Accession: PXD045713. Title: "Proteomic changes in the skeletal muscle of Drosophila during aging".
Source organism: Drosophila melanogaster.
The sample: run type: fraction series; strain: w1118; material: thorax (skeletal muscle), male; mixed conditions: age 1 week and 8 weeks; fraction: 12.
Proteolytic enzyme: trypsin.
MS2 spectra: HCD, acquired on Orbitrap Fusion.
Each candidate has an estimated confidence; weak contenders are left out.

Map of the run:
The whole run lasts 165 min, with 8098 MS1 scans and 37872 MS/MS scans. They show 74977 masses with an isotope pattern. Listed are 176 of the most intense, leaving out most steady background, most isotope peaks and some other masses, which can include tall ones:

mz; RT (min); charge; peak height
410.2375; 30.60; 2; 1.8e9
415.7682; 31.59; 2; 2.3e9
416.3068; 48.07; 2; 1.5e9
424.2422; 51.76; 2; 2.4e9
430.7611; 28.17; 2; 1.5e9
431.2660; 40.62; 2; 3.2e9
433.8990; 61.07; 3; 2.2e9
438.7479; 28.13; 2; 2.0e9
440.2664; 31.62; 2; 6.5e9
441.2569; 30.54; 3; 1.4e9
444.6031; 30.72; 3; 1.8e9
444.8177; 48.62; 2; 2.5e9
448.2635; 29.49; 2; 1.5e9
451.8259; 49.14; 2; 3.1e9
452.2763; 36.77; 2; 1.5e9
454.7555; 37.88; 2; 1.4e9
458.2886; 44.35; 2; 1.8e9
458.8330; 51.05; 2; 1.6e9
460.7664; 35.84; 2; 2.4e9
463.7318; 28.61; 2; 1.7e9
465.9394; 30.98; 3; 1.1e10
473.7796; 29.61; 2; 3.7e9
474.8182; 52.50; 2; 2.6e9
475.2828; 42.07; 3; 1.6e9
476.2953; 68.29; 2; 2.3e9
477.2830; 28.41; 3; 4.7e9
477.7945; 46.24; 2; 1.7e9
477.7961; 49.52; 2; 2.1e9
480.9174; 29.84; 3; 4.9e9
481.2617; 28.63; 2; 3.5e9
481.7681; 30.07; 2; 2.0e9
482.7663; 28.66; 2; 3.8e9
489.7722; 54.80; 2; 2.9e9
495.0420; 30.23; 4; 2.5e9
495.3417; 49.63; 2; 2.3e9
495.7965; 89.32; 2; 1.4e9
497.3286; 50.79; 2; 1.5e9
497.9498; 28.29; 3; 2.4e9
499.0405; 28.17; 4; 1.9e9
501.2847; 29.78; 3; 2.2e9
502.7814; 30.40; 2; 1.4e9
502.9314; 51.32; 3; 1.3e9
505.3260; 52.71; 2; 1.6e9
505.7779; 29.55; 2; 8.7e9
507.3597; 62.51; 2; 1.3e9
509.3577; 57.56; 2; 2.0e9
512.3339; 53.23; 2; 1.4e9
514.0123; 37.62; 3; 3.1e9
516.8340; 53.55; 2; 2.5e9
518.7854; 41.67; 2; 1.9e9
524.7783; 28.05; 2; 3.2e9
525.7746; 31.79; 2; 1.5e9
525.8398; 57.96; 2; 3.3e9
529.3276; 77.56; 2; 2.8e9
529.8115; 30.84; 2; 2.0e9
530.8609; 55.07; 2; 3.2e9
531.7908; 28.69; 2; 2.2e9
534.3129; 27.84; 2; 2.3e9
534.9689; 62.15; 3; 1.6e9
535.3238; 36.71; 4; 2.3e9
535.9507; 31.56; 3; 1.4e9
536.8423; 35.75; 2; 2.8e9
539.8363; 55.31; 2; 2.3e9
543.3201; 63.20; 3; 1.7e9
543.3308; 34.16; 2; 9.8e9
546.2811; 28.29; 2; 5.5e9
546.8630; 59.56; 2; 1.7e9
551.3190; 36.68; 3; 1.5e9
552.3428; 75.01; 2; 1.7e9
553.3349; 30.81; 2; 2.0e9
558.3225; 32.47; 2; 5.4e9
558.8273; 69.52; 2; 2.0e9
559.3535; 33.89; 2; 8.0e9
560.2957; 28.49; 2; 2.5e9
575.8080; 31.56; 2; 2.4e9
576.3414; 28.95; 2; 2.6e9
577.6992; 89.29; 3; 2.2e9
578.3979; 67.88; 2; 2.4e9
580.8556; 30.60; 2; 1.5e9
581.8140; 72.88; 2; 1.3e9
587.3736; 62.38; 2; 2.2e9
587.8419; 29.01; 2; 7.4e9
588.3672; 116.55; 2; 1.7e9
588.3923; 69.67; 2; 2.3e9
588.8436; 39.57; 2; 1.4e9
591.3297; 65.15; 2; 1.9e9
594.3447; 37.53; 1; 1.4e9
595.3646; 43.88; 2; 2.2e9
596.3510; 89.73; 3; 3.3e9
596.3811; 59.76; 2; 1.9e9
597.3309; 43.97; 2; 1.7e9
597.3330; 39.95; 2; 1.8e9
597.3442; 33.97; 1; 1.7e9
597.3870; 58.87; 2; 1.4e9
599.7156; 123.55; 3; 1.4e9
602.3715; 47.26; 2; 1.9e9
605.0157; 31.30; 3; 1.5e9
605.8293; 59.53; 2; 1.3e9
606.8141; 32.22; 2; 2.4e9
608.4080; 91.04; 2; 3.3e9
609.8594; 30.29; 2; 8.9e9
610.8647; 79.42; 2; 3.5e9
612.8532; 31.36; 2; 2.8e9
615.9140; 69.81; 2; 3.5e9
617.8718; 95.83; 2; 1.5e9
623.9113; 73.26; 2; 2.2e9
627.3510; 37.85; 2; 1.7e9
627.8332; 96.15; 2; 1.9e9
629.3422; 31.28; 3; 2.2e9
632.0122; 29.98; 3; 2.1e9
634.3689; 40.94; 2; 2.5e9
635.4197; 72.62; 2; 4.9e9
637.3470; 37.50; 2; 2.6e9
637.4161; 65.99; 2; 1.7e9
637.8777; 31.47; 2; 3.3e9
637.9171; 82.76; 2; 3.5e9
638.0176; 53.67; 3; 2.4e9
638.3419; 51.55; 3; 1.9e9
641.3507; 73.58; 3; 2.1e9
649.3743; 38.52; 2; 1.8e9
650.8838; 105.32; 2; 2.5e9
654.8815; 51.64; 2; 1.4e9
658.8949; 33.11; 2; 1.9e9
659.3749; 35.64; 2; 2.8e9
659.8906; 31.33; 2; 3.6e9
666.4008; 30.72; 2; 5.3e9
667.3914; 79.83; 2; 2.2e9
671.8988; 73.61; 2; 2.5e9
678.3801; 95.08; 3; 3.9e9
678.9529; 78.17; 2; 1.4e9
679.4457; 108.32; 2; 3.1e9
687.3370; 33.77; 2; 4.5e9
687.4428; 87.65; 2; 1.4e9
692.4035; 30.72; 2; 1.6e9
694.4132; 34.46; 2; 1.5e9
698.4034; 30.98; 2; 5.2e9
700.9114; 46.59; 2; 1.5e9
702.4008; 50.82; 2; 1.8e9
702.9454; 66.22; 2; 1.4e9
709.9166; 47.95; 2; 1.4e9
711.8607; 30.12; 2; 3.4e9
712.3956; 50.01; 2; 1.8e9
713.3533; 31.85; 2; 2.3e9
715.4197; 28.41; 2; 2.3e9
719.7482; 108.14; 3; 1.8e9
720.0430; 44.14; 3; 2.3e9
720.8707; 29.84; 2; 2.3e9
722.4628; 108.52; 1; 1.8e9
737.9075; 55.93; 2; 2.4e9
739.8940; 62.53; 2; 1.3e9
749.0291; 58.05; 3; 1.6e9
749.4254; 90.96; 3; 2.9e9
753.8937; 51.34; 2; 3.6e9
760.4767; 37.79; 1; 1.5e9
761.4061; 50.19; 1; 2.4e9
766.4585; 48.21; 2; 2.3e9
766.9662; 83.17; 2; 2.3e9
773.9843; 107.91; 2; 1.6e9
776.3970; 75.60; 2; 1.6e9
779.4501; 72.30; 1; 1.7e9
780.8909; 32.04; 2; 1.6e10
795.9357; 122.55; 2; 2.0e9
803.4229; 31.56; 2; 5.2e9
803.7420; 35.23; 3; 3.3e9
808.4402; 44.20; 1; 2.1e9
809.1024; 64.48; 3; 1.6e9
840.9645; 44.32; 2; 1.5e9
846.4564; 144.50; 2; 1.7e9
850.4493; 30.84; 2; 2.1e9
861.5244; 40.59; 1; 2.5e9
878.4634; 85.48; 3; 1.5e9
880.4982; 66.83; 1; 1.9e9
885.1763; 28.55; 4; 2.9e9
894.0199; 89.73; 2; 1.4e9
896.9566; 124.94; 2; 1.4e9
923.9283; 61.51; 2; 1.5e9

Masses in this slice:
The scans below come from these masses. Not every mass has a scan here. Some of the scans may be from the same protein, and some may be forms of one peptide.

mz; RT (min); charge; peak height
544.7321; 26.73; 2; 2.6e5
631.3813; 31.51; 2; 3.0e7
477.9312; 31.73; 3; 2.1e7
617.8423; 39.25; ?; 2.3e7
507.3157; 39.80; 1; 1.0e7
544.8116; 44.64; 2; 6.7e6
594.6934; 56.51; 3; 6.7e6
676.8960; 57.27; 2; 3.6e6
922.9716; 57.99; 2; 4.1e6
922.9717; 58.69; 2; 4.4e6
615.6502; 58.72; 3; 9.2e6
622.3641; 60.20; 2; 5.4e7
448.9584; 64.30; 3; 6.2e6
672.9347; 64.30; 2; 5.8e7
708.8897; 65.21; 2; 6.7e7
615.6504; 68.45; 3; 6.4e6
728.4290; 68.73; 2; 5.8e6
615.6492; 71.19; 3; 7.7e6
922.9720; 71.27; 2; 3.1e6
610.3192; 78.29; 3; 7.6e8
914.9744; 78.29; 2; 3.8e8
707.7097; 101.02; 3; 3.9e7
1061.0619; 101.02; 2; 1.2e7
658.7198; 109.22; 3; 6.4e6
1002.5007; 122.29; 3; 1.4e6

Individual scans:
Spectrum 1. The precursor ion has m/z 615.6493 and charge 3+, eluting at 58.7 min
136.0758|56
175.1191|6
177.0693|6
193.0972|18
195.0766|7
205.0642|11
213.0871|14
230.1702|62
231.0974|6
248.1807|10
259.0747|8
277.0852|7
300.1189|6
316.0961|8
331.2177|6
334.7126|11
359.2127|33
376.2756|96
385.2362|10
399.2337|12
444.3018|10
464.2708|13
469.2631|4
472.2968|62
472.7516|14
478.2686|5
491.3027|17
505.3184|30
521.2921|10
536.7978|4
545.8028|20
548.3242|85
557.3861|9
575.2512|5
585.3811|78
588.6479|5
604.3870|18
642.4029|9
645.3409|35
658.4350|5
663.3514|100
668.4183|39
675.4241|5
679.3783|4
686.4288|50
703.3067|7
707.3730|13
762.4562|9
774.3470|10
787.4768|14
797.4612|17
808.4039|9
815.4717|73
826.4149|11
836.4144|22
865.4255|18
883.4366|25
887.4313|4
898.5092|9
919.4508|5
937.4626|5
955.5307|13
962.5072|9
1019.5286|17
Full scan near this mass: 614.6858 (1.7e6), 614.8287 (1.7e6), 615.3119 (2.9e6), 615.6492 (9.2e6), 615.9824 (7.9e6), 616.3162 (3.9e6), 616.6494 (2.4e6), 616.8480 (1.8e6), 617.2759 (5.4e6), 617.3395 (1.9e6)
Best hit: [+229.1629]-ELLTEM[+15.9949]GYDGDK[+229.1629] (prob. 0.99)
Source protein: Elongation factor Tu (EfTuM, Q86NS6)
Assigned peaks: immonium Y at 136.0758, internal-M[+15.9949]G-CO at 177.0693, internal-M[+15.9949]G at 205.0642, internal-TE-H2O at 213.0871, intact tag at 230.1702, internal-TE at 231.0974, internal-EM[+15.9949]-H2O at 259.0747, internal-EM[+15.9949] at 277.0852, a1 at 331.2177, b1 at 359.2127, y1 at 376.2756, a2 at 444.3018, b2 at 472.2968, y2 at 491.3027, y3 at 548.3242, a3 at 557.3861, b3 at 585.3811, y4-H2O at 645.3409, a4 at 658.4350, y4 at 663.3514, b4-H2O at 668.4183, b4 at 686.4288, a5 at 787.4768, b5-H2O at 797.4612, y5-H2O at 808.4039, b5 at 815.4717, y5 at 826.4149, y6-H2O at 865.4255, y6 at 883.4366, b6-CH4SO at 898.5092, b7-CH4SO at 955.5307, b6 at 962.5072, b7 at 1019.5286

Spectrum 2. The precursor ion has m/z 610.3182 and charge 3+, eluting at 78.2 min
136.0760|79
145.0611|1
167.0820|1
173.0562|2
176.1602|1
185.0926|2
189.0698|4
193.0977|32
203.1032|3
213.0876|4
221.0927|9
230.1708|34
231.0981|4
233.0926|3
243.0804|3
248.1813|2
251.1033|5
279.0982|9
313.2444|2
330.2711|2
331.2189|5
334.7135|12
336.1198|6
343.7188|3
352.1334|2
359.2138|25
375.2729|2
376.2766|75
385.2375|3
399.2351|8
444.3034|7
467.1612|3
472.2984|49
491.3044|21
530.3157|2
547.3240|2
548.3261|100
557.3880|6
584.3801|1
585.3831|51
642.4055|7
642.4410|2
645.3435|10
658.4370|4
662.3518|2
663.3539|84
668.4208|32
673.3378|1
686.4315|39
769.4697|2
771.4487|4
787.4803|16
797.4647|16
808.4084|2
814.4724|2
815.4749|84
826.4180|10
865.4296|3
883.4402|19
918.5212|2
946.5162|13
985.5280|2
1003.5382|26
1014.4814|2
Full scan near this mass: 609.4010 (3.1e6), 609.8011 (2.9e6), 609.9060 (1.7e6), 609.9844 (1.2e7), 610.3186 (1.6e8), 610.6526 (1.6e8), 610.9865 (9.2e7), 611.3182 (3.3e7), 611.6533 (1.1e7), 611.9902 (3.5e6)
Compared with scan 1, the neutral mass is about 15.99 Da lighter. Recurring here: scan 1's b4, b5, y1, y2, y3, y4, y5 and y6. Shifted by that mass: scan 1's b6 to 946.5162, b7 to 1003.5382.
Best hit: [+229.1629]-ELLTEMGYDGDK[+229.1629] (prob. 0.99)
Source protein: Elongation factor Tu (EfTuM, Q86NS6)
Assigned peaks: immonium Y at 136.0760, internal-DG-CO at 145.0611, internal-DG at 173.0562, internal-MG at 189.0698, internal-GY-CO at 193.0977, internal-TE-CO at 203.1032, internal-TE-H2O at 213.0876, internal-GY at 221.0927, intact tag at 230.1708, internal-TE at 231.0981, internal-YD-CO at 251.1033, internal-YD at 279.0982, a1 at 331.2189, internal-GYD at 336.1198, internal-MGY at 352.1334, b1 at 359.2138, y1 at 376.2766, a2 at 444.3034, internal-MGYD at 467.1612, b2 at 472.2984, y2 at 491.3044, y3-H2O at 530.3157, y3 at 548.3261, a3 at 557.3880, b3 at 585.3831, y4-H2O at 645.3435, a4 at 658.4370, y4 at 663.3539, b4-H2O at 668.4208, b4 at 686.4315, a5 at 787.4803, b5-H2O at 797.4647, y5-H2O at 808.4084, b5 at 815.4749, y5 at 826.4180, y6-H2O at 865.4296, y6 at 883.4402, a6 at 918.5212, b6 at 946.5162, b7-H2O at 985.5280, b7 at 1003.5382, y7 at 1014.4814

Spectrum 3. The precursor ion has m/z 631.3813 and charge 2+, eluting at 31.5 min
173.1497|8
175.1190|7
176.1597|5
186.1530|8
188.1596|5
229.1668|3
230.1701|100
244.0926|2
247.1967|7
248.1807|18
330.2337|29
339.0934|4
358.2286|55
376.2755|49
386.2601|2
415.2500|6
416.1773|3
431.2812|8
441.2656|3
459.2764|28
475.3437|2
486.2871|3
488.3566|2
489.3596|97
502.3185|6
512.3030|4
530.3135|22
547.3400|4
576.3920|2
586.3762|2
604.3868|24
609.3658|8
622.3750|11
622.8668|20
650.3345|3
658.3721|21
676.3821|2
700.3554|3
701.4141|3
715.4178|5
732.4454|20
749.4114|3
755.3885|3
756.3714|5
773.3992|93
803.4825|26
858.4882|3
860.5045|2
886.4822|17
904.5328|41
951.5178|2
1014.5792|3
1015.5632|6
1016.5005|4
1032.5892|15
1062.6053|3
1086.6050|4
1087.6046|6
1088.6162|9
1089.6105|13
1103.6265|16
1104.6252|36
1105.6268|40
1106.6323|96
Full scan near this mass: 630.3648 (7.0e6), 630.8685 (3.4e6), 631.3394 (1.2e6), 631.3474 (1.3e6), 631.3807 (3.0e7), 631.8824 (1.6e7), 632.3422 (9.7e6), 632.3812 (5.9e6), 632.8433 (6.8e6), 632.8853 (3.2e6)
Best hit: [+229.1629]-QTAQDLK[+229.1629] (prob. 0.99)
Source protein: Large ribosomal subunit protein mL46 (mRpL46, Q9W086)
Assigned peaks: intact tag at 230.1701, internal-QD at 244.0926, a1 at 330.2337, b1 at 358.2286, y1 at 376.2755, internal-TAQD at 416.1773, a2 at 431.2812, b2-H2O at 441.2656, b2 at 459.2764, y2 at 489.3596, a3 at 502.3185, b3-H2O at 512.3030, b3 at 530.3135, y3-H2O at 586.3762, y3 at 604.3868, p-H2O²⁺ at 622.3750, p-NH3²⁺ at 622.8668, b4 at 658.3721, y4-NH3 at 715.4178, y4 at 732.4454, b5-H2O at 755.3885, b5-NH3 at 756.3714, b5 at 773.3992, y5 at 803.4825, a6 at 858.4882, b6 at 886.4822, y6 at 904.5328

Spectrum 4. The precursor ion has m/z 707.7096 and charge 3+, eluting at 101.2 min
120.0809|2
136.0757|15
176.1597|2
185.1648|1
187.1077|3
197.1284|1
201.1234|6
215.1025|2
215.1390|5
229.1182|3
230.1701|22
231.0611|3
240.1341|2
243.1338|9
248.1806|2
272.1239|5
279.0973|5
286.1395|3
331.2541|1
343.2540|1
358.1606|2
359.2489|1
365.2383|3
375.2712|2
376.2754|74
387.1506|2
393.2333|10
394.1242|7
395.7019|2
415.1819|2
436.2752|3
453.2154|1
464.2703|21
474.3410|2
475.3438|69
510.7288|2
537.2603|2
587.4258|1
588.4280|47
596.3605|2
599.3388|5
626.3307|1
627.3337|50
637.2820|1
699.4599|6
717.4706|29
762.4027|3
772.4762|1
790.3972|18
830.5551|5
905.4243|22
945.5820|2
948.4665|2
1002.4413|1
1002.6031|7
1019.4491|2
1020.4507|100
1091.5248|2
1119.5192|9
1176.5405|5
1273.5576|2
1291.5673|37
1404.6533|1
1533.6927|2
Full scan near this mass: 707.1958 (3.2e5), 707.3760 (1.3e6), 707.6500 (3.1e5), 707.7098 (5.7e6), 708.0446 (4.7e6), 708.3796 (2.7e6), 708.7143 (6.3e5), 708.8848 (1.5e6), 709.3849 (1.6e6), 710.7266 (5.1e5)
Best hit: [+229.1629]-YAYYDDVGDLELVK[+229.1629] (prob. 0.99)
Source protein: GH21475p (Spn77Bc, Q9VPH9)
Assigned peaks: immonium Y at 136.0757, internal-DV-CO at 187.1077, internal-DL-CO at 201.1234, internal-DV at 215.1025, internal-LE-CO at 215.1390, internal-DL at 229.1182, intact tag at 230.1701, internal-DD at 231.0611, internal-LE at 243.1338, internal-DVG at 272.1239, internal-YD at 279.0973, internal-GDL at 286.1395, internal-DLE at 358.1606, y1-NH3 at 359.2489, a1 at 365.2383, y1 at 376.2754, internal-DDVG at 387.1506, b1 at 393.2333, internal-YDD at 394.1242, internal-GDLE at 415.1819, a2 at 436.2752, b2 at 464.2703, y2 at 475.3438, y3 at 588.4280, a3 at 599.3388, b3 at 627.3337, y4-H2O at 699.4599, y4 at 717.4706, a4 at 762.4027, b4 at 790.3972, y5 at 830.5551, b5 at 905.4243, y6 at 945.5820, b6-H2O at 1002.4413, y7 at 1002.6031, b6 at 1020.4507, a7 at 1091.5248, b7 at 1119.5192, b8 at 1176.5405, b9-H2O at 1273.5576, b9 at 1291.5673, b10 at 1404.6533, b11 at 1533.6927

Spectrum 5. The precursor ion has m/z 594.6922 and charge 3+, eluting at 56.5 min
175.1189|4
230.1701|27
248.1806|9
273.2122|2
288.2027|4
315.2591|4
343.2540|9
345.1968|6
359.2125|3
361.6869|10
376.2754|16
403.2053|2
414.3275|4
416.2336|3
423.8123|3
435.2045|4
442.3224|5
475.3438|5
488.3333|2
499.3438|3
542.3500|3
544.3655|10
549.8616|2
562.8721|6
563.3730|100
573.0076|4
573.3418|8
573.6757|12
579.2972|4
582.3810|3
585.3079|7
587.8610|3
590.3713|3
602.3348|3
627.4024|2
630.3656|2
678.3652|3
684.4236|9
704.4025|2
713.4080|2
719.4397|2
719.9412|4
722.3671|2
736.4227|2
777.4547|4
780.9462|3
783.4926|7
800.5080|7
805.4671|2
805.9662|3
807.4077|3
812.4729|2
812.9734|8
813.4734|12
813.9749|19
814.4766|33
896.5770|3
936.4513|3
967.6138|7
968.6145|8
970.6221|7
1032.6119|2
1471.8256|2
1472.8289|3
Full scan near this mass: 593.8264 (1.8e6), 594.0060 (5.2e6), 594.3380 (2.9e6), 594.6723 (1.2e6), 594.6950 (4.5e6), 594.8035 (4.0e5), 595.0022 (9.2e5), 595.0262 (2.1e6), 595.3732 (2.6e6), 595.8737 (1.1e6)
Best hit: [+229.1629]-DAYVEELK[+229.1629]K[+229.1629] (prob. 0.90)
Source protein: Large ribosomal subunit protein mL46 (mRpL46, Q9W086)
Assigned peaks: intact tag at 230.1701, b1 at 345.1968, y1 at 376.2754, b2 at 416.2336, y3²⁺ at 423.8123, y4²⁺ at 488.3333, b3 at 579.2972, b4 at 678.3652, y8²⁺ at 719.4397, b5 at 807.4077, b6 at 936.4513

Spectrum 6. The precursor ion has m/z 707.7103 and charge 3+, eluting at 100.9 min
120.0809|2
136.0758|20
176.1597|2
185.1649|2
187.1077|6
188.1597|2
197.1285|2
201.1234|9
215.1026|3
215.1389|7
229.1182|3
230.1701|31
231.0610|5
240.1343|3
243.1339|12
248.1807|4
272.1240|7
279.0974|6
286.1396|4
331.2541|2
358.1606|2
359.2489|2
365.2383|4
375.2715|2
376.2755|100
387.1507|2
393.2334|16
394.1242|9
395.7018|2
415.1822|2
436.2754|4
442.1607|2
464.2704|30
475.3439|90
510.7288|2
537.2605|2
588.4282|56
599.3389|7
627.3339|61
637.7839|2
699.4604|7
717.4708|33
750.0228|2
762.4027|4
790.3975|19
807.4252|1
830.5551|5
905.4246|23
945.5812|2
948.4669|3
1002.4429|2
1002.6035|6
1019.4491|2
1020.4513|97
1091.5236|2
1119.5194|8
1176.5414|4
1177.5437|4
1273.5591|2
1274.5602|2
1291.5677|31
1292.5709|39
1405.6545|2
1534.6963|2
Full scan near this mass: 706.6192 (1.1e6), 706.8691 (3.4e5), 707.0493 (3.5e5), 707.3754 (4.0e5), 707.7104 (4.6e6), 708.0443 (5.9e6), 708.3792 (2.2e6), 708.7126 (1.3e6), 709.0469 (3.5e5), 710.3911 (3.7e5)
The same precursor as scan 4 and at about the same time. Recurring here: that scan's b9, y1, y2, y3, y4, y5, y6 and y7.
Best hit: [+229.1629]-YAYYDDVGDLELVK[+229.1629] (prob. 0.99)
Source protein: GH21475p (Spn77Bc, Q9VPH9)
Assigned peaks: immonium Y at 136.0758, internal-DV-CO at 187.1077, internal-DL-CO at 201.1234, internal-DV at 215.1026, internal-LE-CO at 215.1389, internal-DL at 229.1182, intact tag at 230.1701, internal-DD at 231.0610, internal-LE at 243.1339, internal-DVG at 272.1240, internal-YD at 279.0974, internal-GDL at 286.1396, internal-DLE at 358.1606, y1-NH3 at 359.2489, a1 at 365.2383, y1 at 376.2755, internal-DDVG at 387.1507, b1 at 393.2334, internal-YDD at 394.1242, internal-GDLE at 415.1822, a2 at 436.2754, internal-YYD at 442.1607, b2 at 464.2704, y2 at 475.3439, y3 at 588.4282, a3 at 599.3389, b3 at 627.3339, y4-H2O at 699.4604, y4 at 717.4708, a4 at 762.4027, b4 at 790.3975, y5 at 830.5551, b5 at 905.4246, y6 at 945.5812, b6-H2O at 1002.4429, y7 at 1002.6035, b6 at 1020.4513, a7 at 1091.5236, b7 at 1119.5194, b8 at 1176.5414, b8 M+1 at 1177.5437, b9-H2O at 1273.5591, b9-H2O M+1 at 1274.5602, b9 at 1291.5677, b9 M+1 at 1292.5709

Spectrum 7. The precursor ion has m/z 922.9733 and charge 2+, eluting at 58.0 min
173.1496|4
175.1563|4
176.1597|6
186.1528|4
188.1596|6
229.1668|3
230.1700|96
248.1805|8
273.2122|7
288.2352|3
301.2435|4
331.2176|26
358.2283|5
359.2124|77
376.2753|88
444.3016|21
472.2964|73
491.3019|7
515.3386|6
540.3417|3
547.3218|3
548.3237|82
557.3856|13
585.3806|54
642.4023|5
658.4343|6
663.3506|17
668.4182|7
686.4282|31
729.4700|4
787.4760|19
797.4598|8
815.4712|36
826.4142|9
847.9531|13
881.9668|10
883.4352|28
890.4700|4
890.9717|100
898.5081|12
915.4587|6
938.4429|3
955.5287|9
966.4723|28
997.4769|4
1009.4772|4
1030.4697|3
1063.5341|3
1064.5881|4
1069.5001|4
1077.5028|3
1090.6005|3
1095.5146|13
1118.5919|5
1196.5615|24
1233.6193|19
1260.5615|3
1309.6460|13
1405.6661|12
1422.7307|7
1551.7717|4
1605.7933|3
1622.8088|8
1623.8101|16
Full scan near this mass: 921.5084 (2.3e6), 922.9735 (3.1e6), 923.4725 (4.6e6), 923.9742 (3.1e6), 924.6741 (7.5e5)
Same neutral mass as scan 1, in a different charge state. Shared peaks include that scan's b4, b5, y1, y2, y3, y4, y5 and y6.
Best hit: [+229.1629]-ELLTEM[+15.9949]GYDGDK[+229.1629] (prob. 0.99)
Source protein: Elongation factor Tu (EfTuM, Q86NS6)
Assigned peaks: intact tag at 230.1700, a1 at 331.2176, b1 at 359.2124, y1 at 376.2753, a2 at 444.3016, b2 at 472.2964, y2 at 491.3019, y3 at 548.3237, a3 at 557.3856, b3 at 585.3806, a4 at 658.4343, y4 at 663.3506, b4-H2O at 668.4182, b4 at 686.4282, a5 at 787.4760, b5-H2O at 797.4598, b5 at 815.4712, y5 at 826.4142, y6 at 883.4352, p-CH4SO²⁺ at 890.9717, b6-CH4SO at 898.5081, b7-CH4SO at 955.5287, y7-CH4SO at 966.4723, y7 at 1030.4697, y8-CH4SO at 1095.5146, b8-CH4SO at 1118.5919, y9-CH4SO at 1196.5615, b9-CH4SO at 1233.6193, y9 at 1260.5615, y10-CH4SO at 1309.6460, b11-CH4SO at 1405.6661, y11-CH4SO at 1422.7307

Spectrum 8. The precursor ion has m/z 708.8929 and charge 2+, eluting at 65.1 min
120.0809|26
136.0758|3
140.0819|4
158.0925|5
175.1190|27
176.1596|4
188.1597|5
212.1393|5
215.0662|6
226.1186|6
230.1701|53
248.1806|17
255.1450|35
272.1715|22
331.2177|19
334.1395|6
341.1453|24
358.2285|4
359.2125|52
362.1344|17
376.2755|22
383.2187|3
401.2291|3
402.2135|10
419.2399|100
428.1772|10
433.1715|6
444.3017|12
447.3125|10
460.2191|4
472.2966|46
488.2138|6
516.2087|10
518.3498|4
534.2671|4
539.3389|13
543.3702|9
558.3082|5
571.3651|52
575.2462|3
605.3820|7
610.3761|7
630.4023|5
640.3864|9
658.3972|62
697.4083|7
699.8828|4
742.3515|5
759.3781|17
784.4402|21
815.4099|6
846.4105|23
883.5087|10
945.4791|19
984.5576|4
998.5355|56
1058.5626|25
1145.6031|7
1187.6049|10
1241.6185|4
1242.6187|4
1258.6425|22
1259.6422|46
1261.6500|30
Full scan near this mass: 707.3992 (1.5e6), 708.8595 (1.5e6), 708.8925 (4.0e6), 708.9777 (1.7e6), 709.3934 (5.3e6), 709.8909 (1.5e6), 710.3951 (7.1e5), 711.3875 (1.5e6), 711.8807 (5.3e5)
Best hit: [+229.1629]-ELVSPQDFPR (prob. 0.90)
Source protein: Uncharacterized protein, isoform G (Dmel\CG12065, A0A6H2EDG9)
Assigned peaks: immonium F at 120.0809, y1-NH3 at 158.0925, y1 at 175.1190, internal-PQ at 226.1186, intact tag at 230.1701, y2-NH3 at 255.1450, y2 at 272.1715, a1 at 331.2177, internal-PQD at 341.1453, b1 at 359.2125, y3-H2O at 401.2291, y3-NH3 at 402.2135, y3 at 419.2399, internal-SPQD at 428.1772, a2 at 444.3017, b2 at 472.2966, internal-PQDF at 488.2138, y4 at 534.2671, a3 at 543.3702, b3 at 571.3651, a4 at 630.4023, b4-H2O at 640.3864, b4 at 658.3972, p-H2O²⁺ at 699.8828, y6-NH3 at 742.3515, y6 at 759.3781, y7 at 846.4105, b6 at 883.5087, y8 at 945.4791, b7 at 998.5355, y9 at 1058.5626, b8 at 1145.6031

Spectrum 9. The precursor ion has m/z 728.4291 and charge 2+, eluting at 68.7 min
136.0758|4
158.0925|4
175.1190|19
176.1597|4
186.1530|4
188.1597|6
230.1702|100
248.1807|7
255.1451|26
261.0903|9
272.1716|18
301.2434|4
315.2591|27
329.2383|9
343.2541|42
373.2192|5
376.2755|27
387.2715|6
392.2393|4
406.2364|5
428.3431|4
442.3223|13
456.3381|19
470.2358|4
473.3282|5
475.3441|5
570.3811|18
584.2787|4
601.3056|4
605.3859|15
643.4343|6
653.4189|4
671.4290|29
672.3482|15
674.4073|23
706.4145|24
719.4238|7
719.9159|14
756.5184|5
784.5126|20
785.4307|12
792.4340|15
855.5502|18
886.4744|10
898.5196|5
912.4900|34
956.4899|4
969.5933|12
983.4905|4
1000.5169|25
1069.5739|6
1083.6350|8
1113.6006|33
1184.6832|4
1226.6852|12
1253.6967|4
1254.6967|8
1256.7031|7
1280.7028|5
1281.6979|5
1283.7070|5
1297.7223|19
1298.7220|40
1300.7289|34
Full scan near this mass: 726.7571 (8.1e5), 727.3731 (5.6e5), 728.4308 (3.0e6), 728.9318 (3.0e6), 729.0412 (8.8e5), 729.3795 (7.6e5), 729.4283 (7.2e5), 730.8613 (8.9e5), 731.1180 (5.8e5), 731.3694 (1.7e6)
Best hit: [+229.1629]-LLNTLANNTPR (prob. 0.99)
Source protein: CP60 (Map60, Q24147)
Assigned peaks: y1-NH3 at 158.0925, y1 at 175.1190, intact tag at 230.1702, y2-NH3 at 255.1451, y2 at 272.1716, a1 at 315.2591, b1 at 343.2541, y3 at 373.2192, a2 at 428.3431, b2 at 456.3381, y4-NH3 at 470.2358, b3 at 570.3811, y5-NH3 at 584.2787, y5 at 601.3056, a4 at 643.4343, b4-H2O at 653.4189, b4 at 671.4290, y6 at 672.3482, p-H2O²⁺ at 719.4238, p-NH3²⁺ at 719.9159, a5 at 756.5184, b5 at 784.5126, y7 at 785.4307, b6 at 855.5502, y8 at 886.4744, b7 at 969.5933, y9-NH3 at 983.4905, y9 at 1000.5169, b8 at 1083.6350, y10 at 1113.6006, b9 at 1184.6832

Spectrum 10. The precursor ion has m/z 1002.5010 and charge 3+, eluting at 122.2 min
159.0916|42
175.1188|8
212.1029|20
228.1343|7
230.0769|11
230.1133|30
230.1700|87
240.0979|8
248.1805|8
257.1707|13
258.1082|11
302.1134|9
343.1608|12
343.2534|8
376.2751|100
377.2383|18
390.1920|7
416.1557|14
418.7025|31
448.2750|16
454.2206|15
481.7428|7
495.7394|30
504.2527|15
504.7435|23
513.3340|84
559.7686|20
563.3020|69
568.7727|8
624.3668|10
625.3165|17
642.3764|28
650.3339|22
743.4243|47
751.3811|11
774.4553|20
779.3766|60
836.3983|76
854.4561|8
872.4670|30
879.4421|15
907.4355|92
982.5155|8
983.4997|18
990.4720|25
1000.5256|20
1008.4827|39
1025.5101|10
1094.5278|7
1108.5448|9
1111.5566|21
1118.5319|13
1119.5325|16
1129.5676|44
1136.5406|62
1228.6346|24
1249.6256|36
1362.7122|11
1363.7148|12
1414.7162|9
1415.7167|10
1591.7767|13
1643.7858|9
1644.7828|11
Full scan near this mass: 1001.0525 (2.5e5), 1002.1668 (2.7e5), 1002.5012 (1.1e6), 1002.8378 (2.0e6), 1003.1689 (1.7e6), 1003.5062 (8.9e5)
Best hit: [+229.1629]-FADSEGATQLINDWVEQETEHK[+229.1629] (prob. 0.99)
Source protein: Serpin 42Dc, isoform A (Spn42Dc, A1Z6R4)
Assigned peaks: immonium W at 159.0916, internal-TQ-H2O at 212.1029, internal-IN at 228.1343, internal-ND at 230.0769, internal-TQ at 230.1133, intact tag at 230.1700, internal-EQ-H2O at 240.0979, y2²⁺ at 257.1707, internal-EQ at 258.1082, internal-DW at 302.1134, internal-IND at 343.1608, y1 at 376.2751, b1 at 377.2383, internal-NDW at 416.1557, b2 at 448.2750, y2 at 513.3340, b3 at 563.3020, y3-H2O at 624.3668, y3 at 642.3764, b4 at 650.3339, y4 at 743.4243, a5 at 751.3811, b5 at 779.3766, b6 at 836.3983, y5-H2O at 854.4561, y5 at 872.4670, a7 at 879.4421, b7 at 907.4355, y6-H2O at 982.5155, y6-NH3 at 983.4997, b8-H2O at 990.4720, y6 at 1000.5256, b8 at 1008.4827, a9 at 1108.5448, y7-H2O at 1111.5566, b9-H2O at 1118.5319, b9-H2O M+1 at 1119.5325, y7 at 1129.5676, b9 at 1136.5406, y8 at 1228.6346, b10 at 1249.6256, b11 at 1362.7122, b11 M+1 at 1363.7148, y9 at 1414.7162, y9 M+1 at 1415.7167, b13 at 1591.7767, y11 at 1643.7858, y11 M+1 at 1644.7828

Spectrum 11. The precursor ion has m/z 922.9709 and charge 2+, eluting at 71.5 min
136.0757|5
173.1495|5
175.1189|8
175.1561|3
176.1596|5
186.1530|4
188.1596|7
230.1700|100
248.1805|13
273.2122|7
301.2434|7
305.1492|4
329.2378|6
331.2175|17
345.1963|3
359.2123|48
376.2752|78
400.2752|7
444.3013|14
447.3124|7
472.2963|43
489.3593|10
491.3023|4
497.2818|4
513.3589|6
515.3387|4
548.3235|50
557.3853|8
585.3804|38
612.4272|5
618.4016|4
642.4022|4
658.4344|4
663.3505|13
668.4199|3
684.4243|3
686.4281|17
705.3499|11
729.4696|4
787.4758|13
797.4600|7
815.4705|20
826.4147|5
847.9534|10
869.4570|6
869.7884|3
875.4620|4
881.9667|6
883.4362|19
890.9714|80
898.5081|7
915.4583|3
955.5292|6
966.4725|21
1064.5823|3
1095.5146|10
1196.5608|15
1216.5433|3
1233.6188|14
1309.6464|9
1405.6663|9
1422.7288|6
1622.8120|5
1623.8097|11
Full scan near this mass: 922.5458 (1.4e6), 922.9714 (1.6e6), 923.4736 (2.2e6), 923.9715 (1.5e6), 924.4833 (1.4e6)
The same neutral mass as scan 1, at another charge, but 13 min later. The peaks in common include scan 1's b4, b5, y1, y2, y3, y4, y5 and y6.
Best hit: [+229.1629]-ELLTEM[+15.9949]GYDGDK[+229.1629] (prob. 0.99)
Source protein: Elongation factor Tu (EfTuM, Q86NS6)
Assigned peaks: immonium Y at 136.0757, intact tag at 230.1700, a1 at 331.2175, b1 at 359.2123, y1 at 376.2752, a2 at 444.3013, b2 at 472.2963, y2 at 491.3023, y3 at 548.3235, a3 at 557.3853, b3 at 585.3804, a4 at 658.4344, y4 at 663.3505, b4-H2O at 668.4199, b4 at 686.4281, a5 at 787.4758, b5-H2O at 797.4600, b5 at 815.4705, y5 at 826.4147, y6 at 883.4362, p-CH4SO²⁺ at 890.9714, b6-CH4SO at 898.5081, b7-CH4SO at 955.5292, y7-CH4SO at 966.4725, y8-CH4SO at 1095.5146, y9-CH4SO at 1196.5608, b9-CH4SO at 1233.6188, y10-CH4SO at 1309.6464, b11-CH4SO at 1405.6663, y11-CH4SO at 1422.7288

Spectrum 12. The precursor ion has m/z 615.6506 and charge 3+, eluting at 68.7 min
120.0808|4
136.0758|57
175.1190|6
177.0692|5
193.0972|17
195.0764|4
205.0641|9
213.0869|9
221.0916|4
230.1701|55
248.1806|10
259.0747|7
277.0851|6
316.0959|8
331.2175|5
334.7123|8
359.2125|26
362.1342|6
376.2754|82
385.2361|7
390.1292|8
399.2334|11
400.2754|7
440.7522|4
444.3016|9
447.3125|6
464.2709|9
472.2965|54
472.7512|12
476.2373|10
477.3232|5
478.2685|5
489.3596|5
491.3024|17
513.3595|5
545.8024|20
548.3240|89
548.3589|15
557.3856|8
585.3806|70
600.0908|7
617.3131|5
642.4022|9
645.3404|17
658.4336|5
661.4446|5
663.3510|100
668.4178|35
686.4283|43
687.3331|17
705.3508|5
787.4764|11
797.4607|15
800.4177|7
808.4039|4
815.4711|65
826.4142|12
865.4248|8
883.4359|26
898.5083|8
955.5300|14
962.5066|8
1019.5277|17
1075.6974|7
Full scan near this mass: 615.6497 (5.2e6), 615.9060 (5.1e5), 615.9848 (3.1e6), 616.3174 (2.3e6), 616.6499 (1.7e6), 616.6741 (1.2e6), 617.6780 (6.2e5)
Same neutral mass as scan 7, in a different charge state, but 11 min later. The peaks in common include that scan's b4, b5, y1, y2, y3, y4, y5 and y6.
Best hit: [+229.1629]-ELLTEM[+15.9949]GYDGDK[+229.1629] (prob. 0.99)
Source protein: Elongation factor Tu (EfTuM, Q86NS6)
Assigned peaks: immonium Y at 136.0758, internal-M[+15.9949]G-CO at 177.0692, internal-GY-CO at 193.0972, internal-M[+15.9949]G at 205.0641, internal-GY at 221.0916, intact tag at 230.1701, internal-EM[+15.9949]-H2O at 259.0747, internal-EM[+15.9949] at 277.0851, a1 at 331.2175, b1 at 359.2125, y1 at 376.2754, a2 at 444.3016, b2 at 472.2965, y2 at 491.3024, y3 at 548.3240, a3 at 557.3856, b3 at 585.3806, y4-H2O at 645.3404, a4 at 658.4336, y4 at 663.3510, b4-H2O at 668.4178, b4 at 686.4283, y10²⁺ at 687.3331, a5 at 787.4764, b5-H2O at 797.4607, y5-H2O at 808.4039, b5 at 815.4711, y5 at 826.4142, y6-H2O at 865.4248, y6 at 883.4359, b6-CH4SO at 898.5083, b7-CH4SO at 955.5300, b6 at 962.5066, b7 at 1019.5277

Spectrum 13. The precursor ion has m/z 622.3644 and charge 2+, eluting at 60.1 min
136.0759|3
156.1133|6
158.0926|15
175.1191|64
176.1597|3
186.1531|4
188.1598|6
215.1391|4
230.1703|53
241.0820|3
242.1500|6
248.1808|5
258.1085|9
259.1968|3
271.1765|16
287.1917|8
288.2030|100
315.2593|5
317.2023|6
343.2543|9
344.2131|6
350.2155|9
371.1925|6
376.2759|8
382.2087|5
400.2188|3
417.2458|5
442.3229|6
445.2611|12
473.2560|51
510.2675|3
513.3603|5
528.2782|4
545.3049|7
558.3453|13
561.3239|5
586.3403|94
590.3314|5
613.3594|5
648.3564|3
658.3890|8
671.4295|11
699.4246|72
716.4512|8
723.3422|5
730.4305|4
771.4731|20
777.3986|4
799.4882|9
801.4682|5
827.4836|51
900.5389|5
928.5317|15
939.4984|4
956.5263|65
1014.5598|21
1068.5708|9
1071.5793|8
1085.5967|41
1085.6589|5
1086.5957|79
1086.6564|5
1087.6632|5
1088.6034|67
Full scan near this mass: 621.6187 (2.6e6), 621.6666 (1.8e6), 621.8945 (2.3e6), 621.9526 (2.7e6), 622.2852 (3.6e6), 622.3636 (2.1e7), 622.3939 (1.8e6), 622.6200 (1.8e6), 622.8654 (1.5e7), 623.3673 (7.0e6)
Best hit: [+229.1629]-GGELLQEIR (prob. 0.99)
Source protein: Tudor and KH domain-containing protein homolog (papi, Q9VQ91)
Assigned peaks: y1-NH3 at 158.0926, y1 at 175.1191, intact tag at 230.1703, internal-LQ at 242.1500, internal-QE at 258.1085, a1 at 259.1968, y2-NH3 at 271.1765, b1 at 287.1917, y2 at 288.2030, b2 at 344.2131, internal-LQE at 371.1925, y3-NH3 at 400.2188, y3 at 417.2458, a3 at 445.2611, b3 at 473.2560, y4-NH3 at 528.2782, y4 at 545.3049, a4 at 558.3453, b4 at 586.3403, p-H2O²⁺ at 613.3594, y5 at 658.3890, a5 at 671.4295, b5 at 699.4246, y6 at 771.4731, a6 at 799.4882, b6 at 827.4836, a7 at 928.5317, b7-NH3 at 939.4984, b7 at 956.5263

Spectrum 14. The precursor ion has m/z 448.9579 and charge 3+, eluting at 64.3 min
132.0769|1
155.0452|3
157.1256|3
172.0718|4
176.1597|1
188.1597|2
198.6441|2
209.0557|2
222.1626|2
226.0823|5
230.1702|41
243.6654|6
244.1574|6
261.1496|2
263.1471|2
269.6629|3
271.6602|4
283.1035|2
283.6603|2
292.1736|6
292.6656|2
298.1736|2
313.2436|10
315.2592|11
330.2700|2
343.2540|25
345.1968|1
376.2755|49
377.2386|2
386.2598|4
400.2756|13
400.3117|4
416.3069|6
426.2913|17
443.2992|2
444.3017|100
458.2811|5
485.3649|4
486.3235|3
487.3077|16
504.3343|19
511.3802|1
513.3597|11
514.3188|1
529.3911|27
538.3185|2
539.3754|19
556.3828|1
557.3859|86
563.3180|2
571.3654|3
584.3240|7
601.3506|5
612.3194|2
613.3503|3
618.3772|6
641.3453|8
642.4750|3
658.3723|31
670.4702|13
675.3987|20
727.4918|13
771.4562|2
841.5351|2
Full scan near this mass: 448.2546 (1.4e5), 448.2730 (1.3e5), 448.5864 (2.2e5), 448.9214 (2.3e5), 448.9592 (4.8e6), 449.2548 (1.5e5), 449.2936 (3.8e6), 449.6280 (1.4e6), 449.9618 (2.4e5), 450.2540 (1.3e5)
Best hit: [+229.1629]-ITIIGNQK[+229.1629] (prob. 0.99)
Source protein: Tudor and KH domain-containing protein homolog (papi, Q9VQ91)
Assigned peaks: internal-GN at 172.0718, intact tag at 230.1702, y2-NH3²⁺ at 244.1574, a1 at 315.2592, b1 at 343.2540, y1 at 376.2755, a2 at 416.3069, b2-H2O at 426.2913, b2 at 444.3017, y2-H2O at 486.3235, y2-NH3 at 487.3077, y2 at 504.3343, a3 at 529.3911, b3-H2O at 539.3754, b3 at 557.3859, y3-NH3 at 601.3506, y3 at 618.3772, a4 at 642.4750, y4-NH3 at 658.3723, b4 at 670.4702, y4 at 675.3987, b5 at 727.4918, y5-NH3 at 771.4562, b6 at 841.5351

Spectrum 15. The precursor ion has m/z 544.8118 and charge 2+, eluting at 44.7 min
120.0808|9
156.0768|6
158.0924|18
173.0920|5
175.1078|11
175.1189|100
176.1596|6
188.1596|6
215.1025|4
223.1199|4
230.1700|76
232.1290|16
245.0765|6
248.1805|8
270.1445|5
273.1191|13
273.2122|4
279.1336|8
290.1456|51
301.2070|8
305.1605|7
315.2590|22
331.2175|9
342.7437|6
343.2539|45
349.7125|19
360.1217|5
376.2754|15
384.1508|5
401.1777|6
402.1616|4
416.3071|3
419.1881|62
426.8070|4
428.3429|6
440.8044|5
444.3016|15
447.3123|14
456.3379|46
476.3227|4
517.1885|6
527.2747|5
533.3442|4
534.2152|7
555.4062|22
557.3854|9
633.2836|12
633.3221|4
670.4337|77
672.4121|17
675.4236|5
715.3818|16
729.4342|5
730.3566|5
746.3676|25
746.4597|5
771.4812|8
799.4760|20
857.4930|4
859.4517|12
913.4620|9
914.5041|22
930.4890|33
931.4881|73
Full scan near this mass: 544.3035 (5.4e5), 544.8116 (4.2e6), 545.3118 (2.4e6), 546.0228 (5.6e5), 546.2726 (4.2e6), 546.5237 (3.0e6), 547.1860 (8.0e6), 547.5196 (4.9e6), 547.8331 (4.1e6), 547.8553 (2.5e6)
Best hit: [+229.1629]-LIVDEDR (prob. 0.99)
Source protein: LD43171p (Dmel\CG32564, Q8IR01)
Assigned peaks: y1-NH3 at 158.0924, y1 at 175.1189, internal-VD at 215.1025, intact tag at 230.1700, internal-DE at 245.0765, y2-NH3 at 273.1191, y2 at 290.1456, a1 at 315.2590, b1 at 343.2539, y3-H2O at 401.1777, y3-NH3 at 402.1616, y3 at 419.1881, a2 at 428.3429, b2 at 456.3379, y4-NH3 at 517.1885, y4 at 534.2152, b3 at 555.4062, y5 at 633.2836, b4 at 670.4337, y6 at 746.3676, a5 at 771.4812, b5 at 799.4760, b6 at 914.5041

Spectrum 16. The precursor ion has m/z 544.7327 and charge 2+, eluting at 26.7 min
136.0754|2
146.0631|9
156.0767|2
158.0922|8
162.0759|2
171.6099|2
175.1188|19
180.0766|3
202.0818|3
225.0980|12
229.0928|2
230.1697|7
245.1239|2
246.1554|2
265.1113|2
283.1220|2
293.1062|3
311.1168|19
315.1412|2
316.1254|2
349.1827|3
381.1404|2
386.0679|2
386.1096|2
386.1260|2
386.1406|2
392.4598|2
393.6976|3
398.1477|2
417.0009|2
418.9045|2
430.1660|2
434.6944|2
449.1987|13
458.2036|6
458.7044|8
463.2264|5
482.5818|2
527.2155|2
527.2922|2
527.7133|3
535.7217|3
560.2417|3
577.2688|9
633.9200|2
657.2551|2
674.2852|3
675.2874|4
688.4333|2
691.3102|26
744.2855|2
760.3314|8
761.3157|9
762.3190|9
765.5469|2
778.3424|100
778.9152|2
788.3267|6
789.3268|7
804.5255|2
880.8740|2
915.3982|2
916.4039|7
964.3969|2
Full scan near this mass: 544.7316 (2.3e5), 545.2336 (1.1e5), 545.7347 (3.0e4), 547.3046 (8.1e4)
Best hit: [+42.0106]-MHSNNNSSR (prob. 0.99)
Source protein: IGF-II mRNA-binding protein, isoform K (Imp, Q0KHU2)
Assigned peaks: a1 at 146.0631, y1-NH3 at 158.0922, y1 at 175.1188, internal-SN at 202.0818, internal-HS at 225.0980, internal-NN at 229.0928, y2-NH3 at 245.1239, a2 at 283.1220, b2-H2O at 293.1062, b2 at 311.1168, internal-SNN at 316.1254, y3 at 349.1827, b3 at 398.1477, internal-SNNN at 430.1660, y8-H2O²⁺ at 449.1987, y8²⁺ at 458.2036, y4 at 463.2264, p-H2O²⁺ at 535.7217, y5-NH3 at 560.2417, y5 at 577.2688, y6-NH3 at 674.2852, y6 at 691.3102, y7-H2O at 760.3314, y7-NH3 at 761.3157, y7 at 778.3424, y8 at 915.3982

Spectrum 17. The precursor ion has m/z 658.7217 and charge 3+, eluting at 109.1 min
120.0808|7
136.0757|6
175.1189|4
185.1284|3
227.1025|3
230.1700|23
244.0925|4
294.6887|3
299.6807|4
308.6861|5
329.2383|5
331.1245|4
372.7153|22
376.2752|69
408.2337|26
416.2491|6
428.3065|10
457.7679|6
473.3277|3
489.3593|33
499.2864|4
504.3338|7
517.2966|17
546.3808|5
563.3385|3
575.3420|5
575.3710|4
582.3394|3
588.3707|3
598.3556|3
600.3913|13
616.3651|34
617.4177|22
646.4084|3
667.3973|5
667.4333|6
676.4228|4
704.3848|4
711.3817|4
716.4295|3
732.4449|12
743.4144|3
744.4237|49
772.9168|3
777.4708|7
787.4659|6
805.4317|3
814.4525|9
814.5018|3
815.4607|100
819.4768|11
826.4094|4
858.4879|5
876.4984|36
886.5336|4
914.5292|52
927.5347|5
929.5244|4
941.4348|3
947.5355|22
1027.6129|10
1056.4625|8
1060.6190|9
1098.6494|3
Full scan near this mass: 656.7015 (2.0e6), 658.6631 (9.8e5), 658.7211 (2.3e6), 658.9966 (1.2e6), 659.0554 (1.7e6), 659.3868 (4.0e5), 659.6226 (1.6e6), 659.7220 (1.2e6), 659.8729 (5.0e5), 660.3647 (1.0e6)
Best hit: [+229.1629]-WTVQAVLAGSDQLK[+229.1629] (prob. 0.99)
Source protein: Eukaryotic translation initiation factor 3 subunit D-1 (eIF3d1, Q9VCK0)
Assigned peaks: internal-LA at 185.1284, intact tag at 230.1700, internal-DQ at 244.0925, internal-SDQ at 331.1245, y1 at 376.2752, b1 at 416.2491, y2 at 489.3593, b2-H2O at 499.2864, b2 at 517.2966, a3 at 588.3707, b3-H2O at 598.3556, y3-NH3 at 600.3913, b3 at 616.3651, y3 at 617.4177, a4 at 716.4295, y4 at 732.4449, b4 at 744.4237, a5 at 787.4659, b5 at 815.4607, y5 at 819.4768, y6-H2O at 858.4879, y6 at 876.4984, a6 at 886.5336, b6 at 914.5292, y7-H2O at 929.5244, y7 at 947.5355, b7 at 1027.6129, y8 at 1060.6190, b8 at 1098.6494

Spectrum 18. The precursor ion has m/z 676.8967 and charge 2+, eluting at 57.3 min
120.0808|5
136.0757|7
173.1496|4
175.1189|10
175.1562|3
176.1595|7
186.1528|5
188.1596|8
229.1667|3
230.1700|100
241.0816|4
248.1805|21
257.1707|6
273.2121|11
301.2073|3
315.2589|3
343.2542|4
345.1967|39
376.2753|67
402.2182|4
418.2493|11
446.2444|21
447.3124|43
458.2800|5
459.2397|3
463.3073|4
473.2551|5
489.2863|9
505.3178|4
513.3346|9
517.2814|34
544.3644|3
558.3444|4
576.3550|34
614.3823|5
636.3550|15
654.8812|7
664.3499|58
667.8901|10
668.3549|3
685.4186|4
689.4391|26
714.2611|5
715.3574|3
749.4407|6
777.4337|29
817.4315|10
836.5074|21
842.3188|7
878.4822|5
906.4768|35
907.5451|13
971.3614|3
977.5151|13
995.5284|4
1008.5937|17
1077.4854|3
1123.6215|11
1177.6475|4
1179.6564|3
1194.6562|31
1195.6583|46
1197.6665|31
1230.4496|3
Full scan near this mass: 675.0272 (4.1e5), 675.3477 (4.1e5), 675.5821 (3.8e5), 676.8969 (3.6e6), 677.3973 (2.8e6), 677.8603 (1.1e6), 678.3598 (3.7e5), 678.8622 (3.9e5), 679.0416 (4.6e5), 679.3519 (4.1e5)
Best hit: [+229.1629]-DTAFIEAK[+229.1629] (prob. 0.99)
Source protein: Protein bark beetle (bark, M9NDE3)
Assigned peaks: immonium F at 120.0808, intact tag at 230.1700, b1 at 345.1967, y1 at 376.2753, a2 at 418.2493, b2 at 446.2444, y2 at 447.3124, a3 at 489.2863, b3 at 517.2814, y3-H2O at 558.3444, y3 at 576.3550, a4 at 636.3550, b4 at 664.3499, p-H2O²⁺ at 667.8901, y4 at 689.4391, a5 at 749.4407, b5 at 777.4337, y5 at 836.5074, a6 at 878.4822, b6 at 906.4768, y6 at 907.5451, b7 at 977.5151, y7 at 1008.5937

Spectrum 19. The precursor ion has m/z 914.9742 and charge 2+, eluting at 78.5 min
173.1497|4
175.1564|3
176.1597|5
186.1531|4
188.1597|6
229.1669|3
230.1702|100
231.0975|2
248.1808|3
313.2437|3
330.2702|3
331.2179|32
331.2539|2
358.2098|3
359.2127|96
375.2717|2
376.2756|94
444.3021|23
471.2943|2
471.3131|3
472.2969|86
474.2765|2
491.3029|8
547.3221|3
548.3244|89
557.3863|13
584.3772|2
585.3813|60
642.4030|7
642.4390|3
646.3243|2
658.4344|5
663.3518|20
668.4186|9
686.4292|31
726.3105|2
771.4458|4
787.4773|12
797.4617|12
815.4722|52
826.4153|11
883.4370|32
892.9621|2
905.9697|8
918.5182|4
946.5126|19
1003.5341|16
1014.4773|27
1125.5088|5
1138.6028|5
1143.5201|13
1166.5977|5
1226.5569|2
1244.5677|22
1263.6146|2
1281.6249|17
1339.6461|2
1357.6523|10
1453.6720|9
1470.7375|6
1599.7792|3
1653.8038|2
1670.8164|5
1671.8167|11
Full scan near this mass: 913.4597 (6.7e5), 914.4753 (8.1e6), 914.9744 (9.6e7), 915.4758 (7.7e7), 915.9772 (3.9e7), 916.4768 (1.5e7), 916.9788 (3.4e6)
The same neutral mass as scan 2, in a different charge state and at about the same time. Recurring here: that scan's b7, y1, y2, y3, y4, y5, y6 and y7.
Best hit: [+229.1629]-ELLTEMGYDGDK[+229.1629] (prob. 0.99)
Source protein: Elongation factor Tu (EfTuM, Q86NS6)
Assigned peaks: intact tag at 230.1702, internal-TE at 231.0975, a1 at 331.2179, b1 at 359.2127, y1 at 376.2756, a2 at 444.3021, b2 at 472.2969, y2-NH3 at 474.2765, y2 at 491.3029, y3 at 548.3244, a3 at 557.3863, b3 at 585.3813, y4-NH3 at 646.3243, a4 at 658.4344, y4 at 663.3518, b4-H2O at 668.4186, b4 at 686.4292, a5 at 787.4773, b5-H2O at 797.4617, b5 at 815.4722, y5 at 826.4153, y6 at 883.4370, p-H2O²⁺ at 905.9697, a6 at 918.5182, b6 at 946.5126, b7 at 1003.5341, y7 at 1014.4773, y8-H2O at 1125.5088, a8 at 1138.6028, y8 at 1143.5201, b8 at 1166.5977, y9-H2O at 1226.5569, y9 at 1244.5677, b9-H2O at 1263.6146, b9 at 1281.6249, y10-H2O at 1339.6461, y10 at 1357.6523, b11 at 1453.6720, y11 at 1470.7375

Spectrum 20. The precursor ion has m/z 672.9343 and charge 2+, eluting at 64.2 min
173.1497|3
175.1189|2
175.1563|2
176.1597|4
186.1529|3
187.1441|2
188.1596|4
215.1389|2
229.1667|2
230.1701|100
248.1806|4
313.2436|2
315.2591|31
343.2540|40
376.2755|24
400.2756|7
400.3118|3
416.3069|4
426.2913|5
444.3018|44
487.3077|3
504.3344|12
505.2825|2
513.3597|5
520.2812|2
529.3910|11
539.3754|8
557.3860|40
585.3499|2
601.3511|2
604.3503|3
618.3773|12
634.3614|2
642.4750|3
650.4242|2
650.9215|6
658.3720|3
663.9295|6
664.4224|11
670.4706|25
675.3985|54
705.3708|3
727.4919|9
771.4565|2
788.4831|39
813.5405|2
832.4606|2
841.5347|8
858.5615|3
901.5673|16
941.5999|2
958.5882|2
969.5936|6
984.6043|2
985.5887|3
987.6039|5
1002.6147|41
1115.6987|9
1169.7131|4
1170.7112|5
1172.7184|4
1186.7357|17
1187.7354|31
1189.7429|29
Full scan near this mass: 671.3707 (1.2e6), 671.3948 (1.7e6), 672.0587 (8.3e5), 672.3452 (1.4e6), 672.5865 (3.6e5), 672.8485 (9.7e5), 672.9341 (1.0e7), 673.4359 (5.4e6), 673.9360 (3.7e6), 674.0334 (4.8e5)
Same neutral mass as scan 14, in a different charge state and at about the same time. Recurring here: that scan's b3, b4, b5, b6, y1, y2, y3 and y4.
Best hit: [+229.1629]-ITIIGNQK[+229.1629] (prob. 0.99)
Source protein: Tudor and KH domain-containing protein homolog (papi, Q9VQ91)
Assigned peaks: internal-TI-CO at 187.1441, internal-TI at 215.1389, intact tag at 230.1701, a1 at 315.2591, b1 at 343.2540, y1 at 376.2755, a2 at 416.3069, b2-H2O at 426.2913, b2 at 444.3018, y2-NH3 at 487.3077, y2 at 504.3344, a3 at 529.3910, b3-H2O at 539.3754, b3 at 557.3860, y3-NH3 at 601.3511, y3 at 618.3773, a4 at 642.4750, y4-NH3 at 658.3720, p-H2O²⁺ at 663.9295, p-NH3²⁺ at 664.4224, b4 at 670.4706, y4 at 675.3985, b5 at 727.4919, y5-NH3 at 771.4565, y5 at 788.4831, a6 at 813.5405, b6 at 841.5347, y6 at 901.5673, a7 at 941.5999, b7 at 969.5936, y7-H2O at 984.6043, y7-NH3 at 985.5887, y7 at 1002.6147

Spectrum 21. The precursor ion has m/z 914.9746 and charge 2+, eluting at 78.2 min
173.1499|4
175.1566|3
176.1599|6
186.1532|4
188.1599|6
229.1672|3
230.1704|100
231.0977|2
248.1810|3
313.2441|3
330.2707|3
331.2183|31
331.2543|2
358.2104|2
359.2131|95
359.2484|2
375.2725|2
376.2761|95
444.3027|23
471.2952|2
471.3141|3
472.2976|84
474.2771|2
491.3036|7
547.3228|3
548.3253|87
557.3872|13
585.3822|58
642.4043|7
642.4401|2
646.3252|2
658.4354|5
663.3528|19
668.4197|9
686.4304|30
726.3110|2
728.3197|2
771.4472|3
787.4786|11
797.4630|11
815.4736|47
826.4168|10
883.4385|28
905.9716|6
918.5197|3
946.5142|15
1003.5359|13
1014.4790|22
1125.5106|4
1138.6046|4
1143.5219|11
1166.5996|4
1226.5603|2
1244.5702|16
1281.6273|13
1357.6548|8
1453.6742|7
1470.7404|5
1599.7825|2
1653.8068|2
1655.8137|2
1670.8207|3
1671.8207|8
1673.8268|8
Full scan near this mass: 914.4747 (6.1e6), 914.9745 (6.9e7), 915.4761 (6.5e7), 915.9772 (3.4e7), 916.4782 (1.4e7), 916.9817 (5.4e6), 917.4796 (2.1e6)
The same precursor as scan 19 and at about the same time. The peaks in common include scan 19's y4, y5, y6, y7, y8, y9, y10 and y11.
Best hit: [+229.1629]-ELLTEMGYDGDK[+229.1629] (prob. 0.99)
Source protein: Elongation factor Tu (EfTuM, Q86NS6)
Assigned peaks: intact tag at 230.1704, internal-TE at 231.0977, a1 at 331.2183, b1 at 359.2131, y1-NH3 at 359.2484, y1 at 376.2761, a2 at 444.3027, b2 at 472.2976, y2-NH3 at 474.2771, y2 at 491.3036, y3 at 548.3253, a3 at 557.3872, b3 at 585.3822, y4-NH3 at 646.3252, a4 at 658.4354, y4 at 663.3528, b4-H2O at 668.4197, b4 at 686.4304, a5 at 787.4786, b5-H2O at 797.4630, b5 at 815.4736, y5 at 826.4168, y6 at 883.4385, p-H2O²⁺ at 905.9716, a6 at 918.5197, b6 at 946.5142, b7 at 1003.5359, y7 at 1014.4790, y8-H2O at 1125.5106, a8 at 1138.6046, y8 at 1143.5219, b8 at 1166.5996, y9-H2O at 1226.5603, y9 at 1244.5702, b9 at 1281.6273, y10 at 1357.6548, b11 at 1453.6742, y11 at 1470.7404

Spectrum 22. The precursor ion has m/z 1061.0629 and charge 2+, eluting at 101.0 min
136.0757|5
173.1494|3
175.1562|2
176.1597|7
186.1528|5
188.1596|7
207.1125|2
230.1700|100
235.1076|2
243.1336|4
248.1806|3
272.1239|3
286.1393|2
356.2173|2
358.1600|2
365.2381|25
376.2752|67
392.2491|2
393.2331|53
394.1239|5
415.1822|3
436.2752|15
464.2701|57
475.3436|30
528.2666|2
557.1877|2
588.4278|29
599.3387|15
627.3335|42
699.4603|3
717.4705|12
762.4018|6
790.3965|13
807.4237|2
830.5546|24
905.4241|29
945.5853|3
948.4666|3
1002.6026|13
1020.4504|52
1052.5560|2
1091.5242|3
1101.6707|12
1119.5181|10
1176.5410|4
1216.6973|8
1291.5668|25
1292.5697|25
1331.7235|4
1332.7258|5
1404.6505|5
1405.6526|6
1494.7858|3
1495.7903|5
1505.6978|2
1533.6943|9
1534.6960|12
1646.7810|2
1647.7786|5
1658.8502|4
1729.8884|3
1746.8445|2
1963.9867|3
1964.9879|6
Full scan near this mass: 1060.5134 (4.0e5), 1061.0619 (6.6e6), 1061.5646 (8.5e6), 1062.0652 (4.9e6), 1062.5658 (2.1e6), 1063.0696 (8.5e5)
Same neutral mass as scan 6, in a different charge state and at about the same time. The peaks in common include that scan's b9, y1, y2, y3, y4, y5, y6 and y7.
Best hit: [+229.1629]-YAYYDDVGDLELVK[+229.1629] (prob. 0.99)
Source protein: GH21475p (Spn77Bc, Q9VPH9)
Assigned peaks: immonium Y at 136.0757, internal-AY-CO at 207.1125, intact tag at 230.1700, internal-AY at 235.1076, internal-LE at 243.1336, internal-DVG at 272.1239, internal-GDL at 286.1393, internal-LEL at 356.2173, internal-DLE at 358.1600, a1 at 365.2381, y1 at 376.2752, b1 at 393.2331, internal-YDD at 394.1239, internal-GDLE at 415.1822, a2 at 436.2752, b2 at 464.2701, y2 at 475.3436, internal-YYDD at 557.1877, y3 at 588.4278, a3 at 599.3387, b3 at 627.3335, y4-H2O at 699.4603, y4 at 717.4705, a4 at 762.4018, b4 at 790.3965, y5 at 830.5546, b5 at 905.4241, y6 at 945.5853, y7 at 1002.6026, b6 at 1020.4504, p-NH3²⁺ at 1052.5560, a7 at 1091.5242, y8 at 1101.6707, b7 at 1119.5181, b8 at 1176.5410, y9 at 1216.6973, b9 at 1291.5668, b9 M+1 at 1292.5697, y10 at 1331.7235, y10 M+1 at 1332.7258, b10 at 1404.6505, b10 M+1 at 1405.6526, y11 at 1494.7858, y11 M+1 at 1495.7903, a11 at 1505.6978, b11 at 1533.6943, b11 M+1 at 1534.6960, b12 at 1646.7810, b12 M+1 at 1647.7786

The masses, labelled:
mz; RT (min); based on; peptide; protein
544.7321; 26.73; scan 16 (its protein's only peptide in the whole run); [+42.0106]-MHSNNNSSR; Imp (rests on one peptide)
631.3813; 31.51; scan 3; [+229.1629]-QTAQDLK[+229.1629]; mRpL46
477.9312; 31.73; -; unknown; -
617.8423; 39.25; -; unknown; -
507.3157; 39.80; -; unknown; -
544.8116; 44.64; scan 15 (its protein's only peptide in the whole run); [+229.1629]-LIVDEDR; LD43171p (Q8IR01) (rests on one peptide)
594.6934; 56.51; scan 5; [+229.1629]-DAYVEELK[+229.1629]K[+229.1629]; mRpL46
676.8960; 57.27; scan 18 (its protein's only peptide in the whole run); [+229.1629]-DTAFIEAK[+229.1629]; bark (rests on one peptide)
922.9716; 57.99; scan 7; [+229.1629]-ELLTEM[+15.9949]GYDGDK[+229.1629]; EfTuM
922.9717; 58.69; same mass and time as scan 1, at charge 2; [+229.1629]-ELLTEM[+15.9949]GYDGDK[+229.1629]; EfTuM
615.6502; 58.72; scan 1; [+229.1629]-ELLTEM[+15.9949]GYDGDK[+229.1629]; EfTuM
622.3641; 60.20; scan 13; [+229.1629]-GGELLQEIR; papi
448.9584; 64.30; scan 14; [+229.1629]-ITIIGNQK[+229.1629]; papi
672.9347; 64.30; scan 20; [+229.1629]-ITIIGNQK[+229.1629]; papi
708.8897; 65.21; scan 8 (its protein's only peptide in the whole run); [+229.1629]-ELVSPQDFPR; Uncharacterized protein, isoform G (A0A6H2EDG9) (rests on one peptide)
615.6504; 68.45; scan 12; [+229.1629]-ELLTEM[+15.9949]GYDGDK[+229.1629]; EfTuM
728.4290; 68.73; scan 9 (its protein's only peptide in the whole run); [+229.1629]-LLNTLANNTPR; Map60 (rests on one peptide)
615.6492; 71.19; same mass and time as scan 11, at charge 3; [+229.1629]-ELLTEM[+15.9949]GYDGDK[+229.1629]; EfTuM
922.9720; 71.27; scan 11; [+229.1629]-ELLTEM[+15.9949]GYDGDK[+229.1629]; EfTuM
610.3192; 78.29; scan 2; [+229.1629]-ELLTEMGYDGDK[+229.1629]; EfTuM
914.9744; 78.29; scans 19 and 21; [+229.1629]-ELLTEMGYDGDK[+229.1629]; EfTuM
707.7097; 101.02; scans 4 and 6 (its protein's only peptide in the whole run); [+229.1629]-YAYYDDVGDLELVK[+229.1629]; Spn77Bc (rests on one peptide)
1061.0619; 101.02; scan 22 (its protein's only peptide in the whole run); [+229.1629]-YAYYDDVGDLELVK[+229.1629]; Spn77Bc (rests on one peptide)
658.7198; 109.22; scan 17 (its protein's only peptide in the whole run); [+229.1629]-WTVQAVLAGSDQLK[+229.1629]; eIF3d1 (rests on one peptide)
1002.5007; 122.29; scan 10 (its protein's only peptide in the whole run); [+229.1629]-FADSEGATQLINDWVEQETEHK[+229.1629]; Spn42Dc (rests on one peptide)

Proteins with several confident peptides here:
- Scans 3 and 5: 2 peptides of Large ribosomal subunit protein mL46 (mRpL46, Q9W086). These scans cover residues 98-113 of its 258 residues.
- Scans 13, 14 and 20: 2 peptides of Tudor and KH domain-containing protein homolog (papi, Q9VQ91). These scans cover residues 155-163 and 183-190 of its 576 residues.